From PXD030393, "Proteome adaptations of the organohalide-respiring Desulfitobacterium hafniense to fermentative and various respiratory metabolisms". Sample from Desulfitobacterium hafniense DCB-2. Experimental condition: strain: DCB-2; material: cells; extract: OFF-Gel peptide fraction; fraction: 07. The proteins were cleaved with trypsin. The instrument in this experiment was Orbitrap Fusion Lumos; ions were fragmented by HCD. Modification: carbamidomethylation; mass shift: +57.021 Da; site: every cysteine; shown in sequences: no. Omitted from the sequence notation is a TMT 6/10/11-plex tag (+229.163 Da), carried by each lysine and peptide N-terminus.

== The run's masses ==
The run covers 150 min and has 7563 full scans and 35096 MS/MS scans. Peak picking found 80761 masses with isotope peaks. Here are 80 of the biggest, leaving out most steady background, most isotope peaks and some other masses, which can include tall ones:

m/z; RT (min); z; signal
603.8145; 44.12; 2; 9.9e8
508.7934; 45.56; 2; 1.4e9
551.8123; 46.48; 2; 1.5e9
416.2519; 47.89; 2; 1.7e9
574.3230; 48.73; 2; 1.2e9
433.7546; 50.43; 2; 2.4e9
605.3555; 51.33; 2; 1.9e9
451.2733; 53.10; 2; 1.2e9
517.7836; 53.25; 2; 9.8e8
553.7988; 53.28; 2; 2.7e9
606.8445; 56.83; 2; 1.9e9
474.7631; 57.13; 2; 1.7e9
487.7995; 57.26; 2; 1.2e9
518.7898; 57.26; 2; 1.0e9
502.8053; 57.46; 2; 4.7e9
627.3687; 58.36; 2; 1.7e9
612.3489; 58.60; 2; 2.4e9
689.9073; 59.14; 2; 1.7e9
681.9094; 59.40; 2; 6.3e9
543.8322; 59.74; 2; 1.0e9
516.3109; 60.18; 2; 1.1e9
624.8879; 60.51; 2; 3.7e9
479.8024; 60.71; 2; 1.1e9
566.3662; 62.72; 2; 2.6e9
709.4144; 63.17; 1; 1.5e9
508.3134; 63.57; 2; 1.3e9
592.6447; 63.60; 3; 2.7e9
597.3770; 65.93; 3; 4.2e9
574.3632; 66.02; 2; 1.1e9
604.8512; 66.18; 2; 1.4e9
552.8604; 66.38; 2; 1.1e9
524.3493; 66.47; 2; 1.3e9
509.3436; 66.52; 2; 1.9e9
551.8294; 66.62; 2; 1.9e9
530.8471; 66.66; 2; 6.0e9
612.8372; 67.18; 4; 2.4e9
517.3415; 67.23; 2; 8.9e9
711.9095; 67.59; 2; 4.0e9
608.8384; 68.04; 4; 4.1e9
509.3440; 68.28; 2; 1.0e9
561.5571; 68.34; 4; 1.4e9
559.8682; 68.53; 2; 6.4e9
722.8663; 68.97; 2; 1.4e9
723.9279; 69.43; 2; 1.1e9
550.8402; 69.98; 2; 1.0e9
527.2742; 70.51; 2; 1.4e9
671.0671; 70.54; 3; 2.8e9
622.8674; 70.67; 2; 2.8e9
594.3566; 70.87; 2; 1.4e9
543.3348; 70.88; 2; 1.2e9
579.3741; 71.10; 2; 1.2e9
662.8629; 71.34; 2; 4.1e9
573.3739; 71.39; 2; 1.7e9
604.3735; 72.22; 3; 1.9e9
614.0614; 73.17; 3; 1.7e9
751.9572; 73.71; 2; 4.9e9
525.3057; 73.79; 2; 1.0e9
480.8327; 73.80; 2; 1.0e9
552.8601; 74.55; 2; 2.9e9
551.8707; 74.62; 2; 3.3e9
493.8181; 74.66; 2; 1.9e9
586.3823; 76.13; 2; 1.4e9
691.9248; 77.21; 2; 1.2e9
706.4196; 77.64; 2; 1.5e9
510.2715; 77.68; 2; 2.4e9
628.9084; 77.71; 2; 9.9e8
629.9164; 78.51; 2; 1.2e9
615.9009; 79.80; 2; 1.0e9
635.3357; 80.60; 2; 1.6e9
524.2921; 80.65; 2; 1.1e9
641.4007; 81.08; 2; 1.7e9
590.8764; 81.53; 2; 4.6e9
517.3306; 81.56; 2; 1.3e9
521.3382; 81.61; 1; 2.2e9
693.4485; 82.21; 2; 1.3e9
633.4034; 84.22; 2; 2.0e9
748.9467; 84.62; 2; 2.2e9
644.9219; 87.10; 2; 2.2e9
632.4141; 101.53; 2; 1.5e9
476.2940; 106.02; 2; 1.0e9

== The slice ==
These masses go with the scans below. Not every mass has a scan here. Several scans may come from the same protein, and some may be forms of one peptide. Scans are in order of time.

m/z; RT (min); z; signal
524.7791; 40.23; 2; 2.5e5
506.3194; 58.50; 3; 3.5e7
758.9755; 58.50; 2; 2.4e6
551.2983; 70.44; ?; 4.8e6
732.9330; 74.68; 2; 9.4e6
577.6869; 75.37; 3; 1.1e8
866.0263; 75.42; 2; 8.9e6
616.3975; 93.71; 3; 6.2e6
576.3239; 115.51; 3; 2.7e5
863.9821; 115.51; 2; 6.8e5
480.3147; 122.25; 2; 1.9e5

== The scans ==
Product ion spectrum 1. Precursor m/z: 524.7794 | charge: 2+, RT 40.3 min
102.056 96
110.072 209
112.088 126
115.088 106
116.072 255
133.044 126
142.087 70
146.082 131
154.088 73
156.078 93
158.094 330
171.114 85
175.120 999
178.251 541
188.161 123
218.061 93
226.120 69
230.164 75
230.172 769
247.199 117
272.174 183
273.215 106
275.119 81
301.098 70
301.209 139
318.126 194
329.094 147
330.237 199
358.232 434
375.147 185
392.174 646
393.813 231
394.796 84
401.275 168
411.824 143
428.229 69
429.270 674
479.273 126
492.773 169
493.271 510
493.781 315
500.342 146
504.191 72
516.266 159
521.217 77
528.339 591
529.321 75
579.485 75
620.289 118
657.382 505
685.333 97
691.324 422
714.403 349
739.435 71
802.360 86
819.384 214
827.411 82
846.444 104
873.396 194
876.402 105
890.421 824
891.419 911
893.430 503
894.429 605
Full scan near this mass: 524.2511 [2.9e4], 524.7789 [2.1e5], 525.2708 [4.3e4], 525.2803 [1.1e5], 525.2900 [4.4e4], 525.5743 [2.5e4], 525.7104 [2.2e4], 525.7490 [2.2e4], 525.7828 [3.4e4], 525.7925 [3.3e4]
Labelled peaks:
| m/z | ion |
|---|---|
| 175.12 | y1 +R |
| 392.17 | y3 +GC |
| 521.22 | y4 +E |
| 620.29 | y5 +V |
| 691.32 | y6 +A |
| 358.23 | b1 +Q |
| 429.27 | b2 +A |
| 528.34 | b3 +V |
| 657.38 | b4 +E |
| 714.40 | b5 +G |
| 158.09 | y1-NH3 |
| 318.13 | y2-NH3 |
| 375.15 | y3-NH3 |
| 504.19 | y4-NH3 |
| 330.24 | a1 |
| 401.28 | a2 |
| 500.34 | a3 |
| 516.27 | precursor-NH3++ |
| 102.06 | E immonium |
| 112.09 | R-NH3 immonium |
| 133.04 | C(cam) immonium |
| 230.17 | intact tag |
Peptide: QAVEGCR
Match confidence: very high, 99%
From: Sigma54 specific transcriptional regulator, Fis family (Dhaf_3047, B8G009)

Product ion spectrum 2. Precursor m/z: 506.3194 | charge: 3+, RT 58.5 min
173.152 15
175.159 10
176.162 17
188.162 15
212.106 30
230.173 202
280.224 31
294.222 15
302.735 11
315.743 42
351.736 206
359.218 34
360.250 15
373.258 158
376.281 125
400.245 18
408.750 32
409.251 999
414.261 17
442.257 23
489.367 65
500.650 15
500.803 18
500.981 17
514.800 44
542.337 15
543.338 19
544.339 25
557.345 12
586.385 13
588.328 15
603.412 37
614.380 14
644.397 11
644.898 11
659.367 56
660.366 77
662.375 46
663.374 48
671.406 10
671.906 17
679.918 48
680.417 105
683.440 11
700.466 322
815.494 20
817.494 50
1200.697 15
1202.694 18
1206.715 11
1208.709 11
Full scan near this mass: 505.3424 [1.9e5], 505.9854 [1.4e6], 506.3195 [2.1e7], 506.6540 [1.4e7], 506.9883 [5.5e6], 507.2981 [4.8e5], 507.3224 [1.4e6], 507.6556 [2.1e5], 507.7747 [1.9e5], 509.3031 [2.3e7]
Labelled peaks:
| m/z | ion |
|---|---|
| 376.28 | y1 +K |
| 489.37 | y2 +L |
| 603.41 | y3 +N |
| 700.47 | y4 +P |
| 815.49 | y5 +D |
| 294.22 | b1++ +K |
| 351.74 | b2++ +D |
| 817.49 | b3 +D |
| 409.25 | b3++ |
| 514.80 | b5++ +PN |
| 586.39 | y3-NH3 |
| 683.44 | y4-NH3 |
| 400.25 | b3-H2O++ |
| 500.65 | precursor-NH3+++ |
| 212.11 | internal PN |
| 230.17 | intact tag |
| 500.98 | precursor-NH3+++ 13C |
Peptide: KDDPNLK
Match confidence: very high, 99%
From: Lipoprotein (Dhaf_1485, B8FP12)

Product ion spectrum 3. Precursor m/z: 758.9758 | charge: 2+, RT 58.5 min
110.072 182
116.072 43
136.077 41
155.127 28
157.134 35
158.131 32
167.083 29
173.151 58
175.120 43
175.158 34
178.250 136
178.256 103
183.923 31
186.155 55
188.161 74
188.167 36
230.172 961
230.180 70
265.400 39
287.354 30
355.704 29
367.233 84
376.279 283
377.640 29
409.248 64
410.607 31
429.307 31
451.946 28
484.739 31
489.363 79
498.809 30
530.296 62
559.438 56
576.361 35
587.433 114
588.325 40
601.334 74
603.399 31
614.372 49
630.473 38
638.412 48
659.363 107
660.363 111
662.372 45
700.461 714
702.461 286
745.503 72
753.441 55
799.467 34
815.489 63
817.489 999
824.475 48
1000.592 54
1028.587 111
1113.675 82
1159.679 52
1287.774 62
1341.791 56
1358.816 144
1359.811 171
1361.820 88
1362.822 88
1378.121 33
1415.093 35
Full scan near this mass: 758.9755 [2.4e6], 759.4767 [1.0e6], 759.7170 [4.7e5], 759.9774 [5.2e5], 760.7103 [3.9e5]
The same neutral mass as scan 2, in a different charge state and at about the same time. Recurring here: scan 2's b3, y1, y2, y4 and y5.
Labelled peaks:
| m/z | ion |
|---|---|
| 376.28 | y1 +K |
| 489.36 | y2 +L |
| 700.46 | y4 +PN |
| 815.49 | y5 +D |
| 587.43 | b1 +K |
| 702.46 | b2 +D |
| 817.49 | b3 +D |
| 1028.59 | b5 +PN |
| 559.44 | a1 |
| 1000.59 | a5 |
| 230.17 | intact tag |
Peptide: KDDPNLK
Match confidence: very high, 99%
From: Lipoprotein (Dhaf_1485, B8FP12)

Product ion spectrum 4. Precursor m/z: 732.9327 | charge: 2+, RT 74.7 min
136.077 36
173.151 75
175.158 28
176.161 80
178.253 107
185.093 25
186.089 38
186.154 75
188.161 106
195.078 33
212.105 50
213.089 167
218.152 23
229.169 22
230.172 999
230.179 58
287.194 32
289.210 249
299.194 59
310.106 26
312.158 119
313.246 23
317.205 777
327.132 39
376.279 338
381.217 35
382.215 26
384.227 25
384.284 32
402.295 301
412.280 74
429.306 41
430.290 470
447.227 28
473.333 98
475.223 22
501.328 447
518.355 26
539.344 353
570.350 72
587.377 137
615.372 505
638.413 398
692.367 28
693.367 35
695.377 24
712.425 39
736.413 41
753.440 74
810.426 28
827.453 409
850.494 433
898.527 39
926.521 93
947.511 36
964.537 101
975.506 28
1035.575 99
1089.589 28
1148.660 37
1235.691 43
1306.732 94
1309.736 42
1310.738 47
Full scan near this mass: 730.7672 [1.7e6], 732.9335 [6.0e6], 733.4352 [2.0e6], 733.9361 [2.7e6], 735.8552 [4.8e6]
Labelled peaks:
| m/z | ion |
|---|---|
| 376.28 | y1 +K |
| 539.34 | y2 +Y |
| 638.41 | y3 +V |
| 753.44 | y4 +D |
| 850.49 | y5 +P |
| 964.54 | y6 +N |
| 1035.58 | y7 +A |
| 1148.66 | y8 +I |
| 317.21 | b1 +S |
| 430.29 | b2 +I |
| 501.33 | b3 +A |
| 615.37 | b4 +N |
| 712.43 | b5 +P |
| 827.45 | b6 +D |
| 926.52 | b7 +V |
| 1089.59 | b8 +Y |
| 736.41 | y4-NH3 |
| 947.51 | y6-NH3 |
| 412.28 | b2-H2O |
| 810.43 | b6-NH3 |
| 289.21 | a1 |
| 402.30 | a2 |
| 473.33 | a3 |
| 587.38 | a4 |
| 898.53 | a7 |
| 185.09 | internal PD-CO |
| 186.09 | internal AN |
| 212.11 | internal NP |
| 213.09 | internal PD |
| 312.16 | internal PDV |
| 327.13 | internal NPD |
| 475.22 | internal PDVY |
| 136.08 | Y immonium |
| 230.17 | intact tag |
Peptide: SIANPDVYK
Match confidence: very high, 99%
From: Peptidase C39-like domain-containing protein (Dhaf_4029, B8FT23)

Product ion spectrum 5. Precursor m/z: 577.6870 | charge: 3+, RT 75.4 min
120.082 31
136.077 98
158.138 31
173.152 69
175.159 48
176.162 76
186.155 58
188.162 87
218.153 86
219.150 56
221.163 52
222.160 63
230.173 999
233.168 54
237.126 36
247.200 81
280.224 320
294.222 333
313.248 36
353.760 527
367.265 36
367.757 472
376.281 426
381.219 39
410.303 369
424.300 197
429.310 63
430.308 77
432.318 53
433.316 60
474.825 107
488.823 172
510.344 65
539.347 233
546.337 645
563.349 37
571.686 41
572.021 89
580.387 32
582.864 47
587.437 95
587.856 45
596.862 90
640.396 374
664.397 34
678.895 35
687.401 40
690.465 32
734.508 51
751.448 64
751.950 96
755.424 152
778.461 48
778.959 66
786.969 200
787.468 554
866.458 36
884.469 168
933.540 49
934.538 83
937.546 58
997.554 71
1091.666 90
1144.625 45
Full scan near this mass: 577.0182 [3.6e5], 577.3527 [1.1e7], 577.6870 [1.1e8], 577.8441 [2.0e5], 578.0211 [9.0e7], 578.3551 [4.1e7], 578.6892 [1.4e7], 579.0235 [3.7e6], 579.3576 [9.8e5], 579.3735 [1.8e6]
Labelled peaks:
| m/z | ion |
|---|---|
| 376.28 | y1 +K |
| 539.35 | y2 +Y |
| 640.40 | y3 +T |
| 755.42 | y4 +D |
| 884.47 | y5 +E |
| 997.55 | y6 +I |
| 1144.63 | y7 +F |
| 587.44 | b1 +K |
| 294.22 | b1++ |
| 734.51 | b2 +F |
| 367.76 | b2++ |
| 424.30 | b3++ +I |
| 488.82 | b4++ +E |
| 1091.67 | b5 +D |
| 546.34 | b5++ |
| 596.86 | b6++ +T |
| 866.46 | y5-H2O |
| 587.86 | b6-H2O++ |
| 571.69 | precursor-H2O+++ |
| 120.08 | F immonium |
| 136.08 | Y immonium |
| 230.17 | intact tag |
Peptide: KFIEDTYK
Match confidence: very high, 99%
From: Lipoprotein (Dhaf_1485, B8FP12)

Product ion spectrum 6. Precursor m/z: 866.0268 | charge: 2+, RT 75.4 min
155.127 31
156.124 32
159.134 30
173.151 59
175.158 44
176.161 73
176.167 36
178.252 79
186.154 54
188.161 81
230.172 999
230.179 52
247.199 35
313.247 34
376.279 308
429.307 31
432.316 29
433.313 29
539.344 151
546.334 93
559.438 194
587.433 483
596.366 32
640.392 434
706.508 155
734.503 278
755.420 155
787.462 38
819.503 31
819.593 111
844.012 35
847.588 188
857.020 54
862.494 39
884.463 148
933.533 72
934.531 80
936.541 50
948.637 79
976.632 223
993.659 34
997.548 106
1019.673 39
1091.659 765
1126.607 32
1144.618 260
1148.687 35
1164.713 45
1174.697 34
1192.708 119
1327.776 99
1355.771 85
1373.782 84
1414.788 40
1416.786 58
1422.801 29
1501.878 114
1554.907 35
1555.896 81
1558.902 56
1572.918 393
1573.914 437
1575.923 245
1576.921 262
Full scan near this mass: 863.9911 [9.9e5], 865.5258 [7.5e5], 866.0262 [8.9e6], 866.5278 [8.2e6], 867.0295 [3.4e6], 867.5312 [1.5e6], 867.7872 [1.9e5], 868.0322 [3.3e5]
The same neutral mass as scan 5, at another charge and at about the same time. Recurring here: scan 5's b5++, y1, y2, y3, y4, y5, y6 and y7.
Labelled peaks:
| m/z | ion |
|---|---|
| 376.28 | y1 +K |
| 539.34 | y2 +Y |
| 640.39 | y3 +T |
| 755.42 | y4 +D |
| 884.46 | y5 +E |
| 997.55 | y6 +I |
| 1144.62 | y7 +F |
| 587.43 | b1 +K |
| 734.50 | b2 +F |
| 847.59 | b3 +I |
| 976.63 | b4 +E |
| 1091.66 | b5 +D |
| 546.33 | b5++ |
| 1192.71 | b6 +T |
| 1355.77 | b7 +Y |
| 1126.61 | y7-H2O |
| 1174.70 | b6-H2O |
| 559.44 | a1 |
| 706.51 | a2 |
| 819.59 | a3 |
| 948.64 | a4 |
| 1164.71 | a6 |
| 1327.78 | a7 |
| 857.02 | precursor-H2O++ |
| 230.17 | intact tag |
Peptide: KFIEDTYK
Match confidence: very high, 99%
From: Lipoprotein (Dhaf_1485, B8FP12)

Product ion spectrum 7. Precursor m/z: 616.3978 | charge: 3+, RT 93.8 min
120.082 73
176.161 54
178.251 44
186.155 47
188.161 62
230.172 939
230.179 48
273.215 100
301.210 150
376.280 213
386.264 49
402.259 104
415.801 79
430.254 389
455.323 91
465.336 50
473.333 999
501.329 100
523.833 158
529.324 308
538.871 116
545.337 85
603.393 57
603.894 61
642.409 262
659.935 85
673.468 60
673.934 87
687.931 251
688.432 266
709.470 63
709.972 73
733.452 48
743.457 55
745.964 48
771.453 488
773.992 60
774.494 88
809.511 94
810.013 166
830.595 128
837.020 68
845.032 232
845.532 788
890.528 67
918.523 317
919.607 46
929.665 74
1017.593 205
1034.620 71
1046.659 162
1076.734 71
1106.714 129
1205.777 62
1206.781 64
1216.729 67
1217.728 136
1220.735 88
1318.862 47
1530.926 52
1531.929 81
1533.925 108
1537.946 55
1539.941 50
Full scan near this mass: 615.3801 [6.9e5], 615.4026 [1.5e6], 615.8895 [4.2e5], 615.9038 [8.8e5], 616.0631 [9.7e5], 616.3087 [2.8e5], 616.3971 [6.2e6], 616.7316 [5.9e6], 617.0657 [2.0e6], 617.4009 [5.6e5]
Labelled peaks:
| m/z | ion |
|---|---|
| 376.28 | y1 +K |
| 473.33 | y2 +P |
| 830.60 | y3 +K |
| 415.80 | y3++ |
| 929.67 | y4 +V |
| 465.34 | y4++ |
| 1076.73 | y5 +F |
| 538.87 | y5++ |
| 1205.78 | y6 +E |
| 603.39 | y6++ |
| 1318.86 | y7 +L |
| 659.94 | y7++ |
| 709.47 | y8++ +V |
| 773.99 | y9++ +E |
| 301.21 | b1 +A |
| 430.25 | b2 +E |
| 529.32 | b3 +V |
| 642.41 | b4 +L |
| 771.45 | b5 +E |
| 918.52 | b6 +F |
| 1017.59 | b7 +V |
| 687.93 | b8++ +K |
| 455.32 | y2-H2O |
| 273.22 | a1 |
| 402.26 | a2 |
| 501.33 | a3 |
| 743.46 | a5 |
| 890.53 | a6 |
| 733.45 | internal EFVK |
| 120.08 | F immonium |
| 230.17 | intact tag |
| 603.89 | y6++ 13C |
| 688.43 | b8++ 13C |
| 709.97 | y8++ 13C |
| 774.49 | y9++ 13C |
| 1206.78 | y6 13C |
Peptide: AEVLEFVKPK
Match confidence: very high, 99%
From: Lipoprotein (Dhaf_1485, B8FP12)

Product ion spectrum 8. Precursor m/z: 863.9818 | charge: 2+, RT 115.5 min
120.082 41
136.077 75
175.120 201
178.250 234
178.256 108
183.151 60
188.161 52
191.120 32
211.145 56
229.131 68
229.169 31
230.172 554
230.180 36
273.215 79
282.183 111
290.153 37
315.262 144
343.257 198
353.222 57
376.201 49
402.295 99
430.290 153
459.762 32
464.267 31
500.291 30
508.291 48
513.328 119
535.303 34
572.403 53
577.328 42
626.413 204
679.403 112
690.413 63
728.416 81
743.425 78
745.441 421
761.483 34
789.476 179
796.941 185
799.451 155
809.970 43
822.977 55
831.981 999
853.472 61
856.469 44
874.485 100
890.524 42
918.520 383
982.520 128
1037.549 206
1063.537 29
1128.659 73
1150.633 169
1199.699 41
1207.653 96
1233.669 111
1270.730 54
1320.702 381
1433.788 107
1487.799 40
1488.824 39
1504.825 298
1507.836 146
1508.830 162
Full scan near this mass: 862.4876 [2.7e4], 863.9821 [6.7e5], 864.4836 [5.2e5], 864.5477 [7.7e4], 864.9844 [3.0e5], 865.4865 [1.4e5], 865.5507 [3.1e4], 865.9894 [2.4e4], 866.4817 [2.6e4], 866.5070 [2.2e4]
Labelled peaks:
| m/z | ion |
|---|---|
| 175.12 | y1 +R |
| 464.27 | y4 +AFA |
| 535.30 | y5 +A |
| 745.44 | y7 +PL |
| 874.49 | y8 +E |
| 1037.55 | y9 +Y |
| 1150.63 | y10 +L |
| 343.26 | b1 +L |
| 430.29 | b2 +S |
| 577.33 | b3 +M[Oxidation] |
| 690.41 | b4 +L |
| 853.47 | b5 +Y |
| 982.52 | b6 +E |
| 229.13 | y2-NH3 |
| 376.20 | y3-NH3 |
| 728.42 | y7-NH3 |
| 856.47 | y8-H2O |
| 1233.67 | y11-CH4SO |
| 1320.70 | y12-CH4SO |
| 513.33 | b3-CH4SO |
| 626.41 | b4-CH4SO |
| 789.48 | b5-CH4SO |
| 918.52 | b6-CH4SO |
| 1128.66 | b8-CH4SO |
| 1199.70 | b9-CH4SO |
| 1270.73 | b10-CH4SO |
| 315.26 | a1 |
| 402.30 | a2 |
| 831.98 | precursor-CH4SO++ |
| 282.18 | internal PLA |
| 290.15 | internal AAF |
| 353.22 | internal PLAA |
| 500.29 | internal PLAAF |
| 120.08 | F immonium |
| 136.08 | Y immonium |
| 230.17 | intact tag |
Peptide: LSM[Oxidation]LYEPLAAFAR
Match confidence: very high, 99%
From: Peptidase C39-like domain-containing protein (Dhaf_4029, B8FT23)

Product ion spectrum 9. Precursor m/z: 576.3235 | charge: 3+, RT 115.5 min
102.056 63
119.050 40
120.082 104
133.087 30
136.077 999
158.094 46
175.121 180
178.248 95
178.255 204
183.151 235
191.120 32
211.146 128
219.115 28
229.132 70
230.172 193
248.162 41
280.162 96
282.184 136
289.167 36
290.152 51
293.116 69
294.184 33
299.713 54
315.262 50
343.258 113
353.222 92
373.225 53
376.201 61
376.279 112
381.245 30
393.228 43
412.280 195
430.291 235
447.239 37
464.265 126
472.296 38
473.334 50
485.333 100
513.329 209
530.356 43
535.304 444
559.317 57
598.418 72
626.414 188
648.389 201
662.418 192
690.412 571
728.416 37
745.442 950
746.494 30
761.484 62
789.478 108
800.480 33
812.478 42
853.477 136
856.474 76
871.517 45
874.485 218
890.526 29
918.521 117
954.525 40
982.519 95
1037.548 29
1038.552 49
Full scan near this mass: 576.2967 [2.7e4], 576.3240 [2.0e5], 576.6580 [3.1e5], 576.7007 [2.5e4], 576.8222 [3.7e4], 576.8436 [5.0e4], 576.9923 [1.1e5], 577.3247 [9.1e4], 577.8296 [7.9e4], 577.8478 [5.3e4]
Same neutral mass as scan 8, in a different charge state and at about the same time. Shared peaks include scan 8's b5, b6, y1, y4, y5, y7, y8 and y9.
Labelled peaks:
| m/z | ion |
|---|---|
| 175.12 | y1 +R |
| 393.23 | y3 +FA |
| 464.27 | y4 +A |
| 535.30 | y5 +A |
| 648.39 | y6 +L |
| 745.44 | y7 +P |
| 373.23 | y7++ |
| 874.49 | y8 +E |
| 1037.55 | y9 +Y |
| 343.26 | b1 +L |
| 430.29 | b2 +S |
| 690.41 | b4 +M[Oxidation]L |
| 853.48 | b5 +Y |
| 982.52 | b6 +E |
| 158.09 | y1-NH3 |
| 229.13 | y2-NH3 |
| 376.20 | y3-NH3 |
| 447.24 | y4-NH3 |
| 728.42 | y7-NH3 |
| 856.47 | y8-H2O |
| 412.28 | b2-H2O |
| 513.33 | b3-CH4SO |
| 559.32 | b3-H2O |
| 626.41 | b4-CH4SO |
| 789.48 | b5-CH4SO |
| 918.52 | b6-CH4SO |
| 315.26 | a1 |
| 662.42 | a4 |
| 954.53 | a6 |
| 183.15 | internal PL-CO |
| 191.12 | internal AF-CO |
| 211.15 | internal PL |
| 219.12 | internal AF |
| 282.18 | internal PLA |
| 290.15 | internal AAF |
| 293.12 | internal YE |
| 353.22 | internal PLAA |
| 102.06 | E immonium |
| 120.08 | F immonium |
| 136.08 | Y immonium |
| 230.17 | intact tag |
Peptide: LSM[Oxidation]LYEPLAAFAR
Match confidence: very high, 99%
From: Peptidase C39-like domain-containing protein (Dhaf_4029, B8FT23)

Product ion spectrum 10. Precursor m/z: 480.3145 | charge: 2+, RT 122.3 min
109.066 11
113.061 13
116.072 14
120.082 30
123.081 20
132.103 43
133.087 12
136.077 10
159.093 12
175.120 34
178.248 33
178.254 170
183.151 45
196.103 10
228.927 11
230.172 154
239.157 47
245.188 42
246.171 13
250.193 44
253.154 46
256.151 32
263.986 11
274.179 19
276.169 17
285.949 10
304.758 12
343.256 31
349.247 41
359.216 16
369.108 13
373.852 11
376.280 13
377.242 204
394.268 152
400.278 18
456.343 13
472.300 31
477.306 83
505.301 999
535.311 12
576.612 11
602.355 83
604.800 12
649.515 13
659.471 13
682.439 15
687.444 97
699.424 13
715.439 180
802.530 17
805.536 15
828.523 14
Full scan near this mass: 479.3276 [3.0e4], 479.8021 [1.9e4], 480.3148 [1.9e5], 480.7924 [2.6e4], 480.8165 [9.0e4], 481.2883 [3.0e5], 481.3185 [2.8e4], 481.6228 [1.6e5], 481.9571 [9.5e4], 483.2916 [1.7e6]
Labelled peaks: -
Peptide: unidentified

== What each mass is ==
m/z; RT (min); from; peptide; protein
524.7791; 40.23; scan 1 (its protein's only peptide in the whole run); QAVEGCR; Sigma54 specific transcriptional regulator, Fis family (B8G009) (rests on one peptide)
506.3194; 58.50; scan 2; KDDPNLK; Lipoprotein (B8FP12)
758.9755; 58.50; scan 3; KDDPNLK; Lipoprotein (B8FP12)
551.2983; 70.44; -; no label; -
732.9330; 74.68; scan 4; SIANPDVYK; Peptidase C39-like domain-containing protein (B8FT23)
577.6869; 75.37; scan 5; KFIEDTYK; Lipoprotein (B8FP12)
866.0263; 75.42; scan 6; KFIEDTYK; Lipoprotein (B8FP12)
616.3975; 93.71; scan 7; AEVLEFVKPK; Lipoprotein (B8FP12)
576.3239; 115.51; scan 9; LSM[Oxidation]LYEPLAAFAR; Peptidase C39-like domain-containing protein (B8FT23)
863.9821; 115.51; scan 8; LSM[Oxidation]LYEPLAAFAR; Peptidase C39-like domain-containing protein (B8FT23)
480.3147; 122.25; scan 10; no label; -

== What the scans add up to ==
- Scans 2, 3, 5, 6 and 7: 3 peptides of Lipoprotein (Dhaf_1485, B8FP12). These scans cover residues 55-64, 248-254 and 267-274 of its 281 residues.
- Scans 4, 8 and 9: 2 peptides of Peptidase C39-like domain-containing protein (Dhaf_4029, B8FT23). These scans cover residues 5-13 and 91-103 of its 213 residues.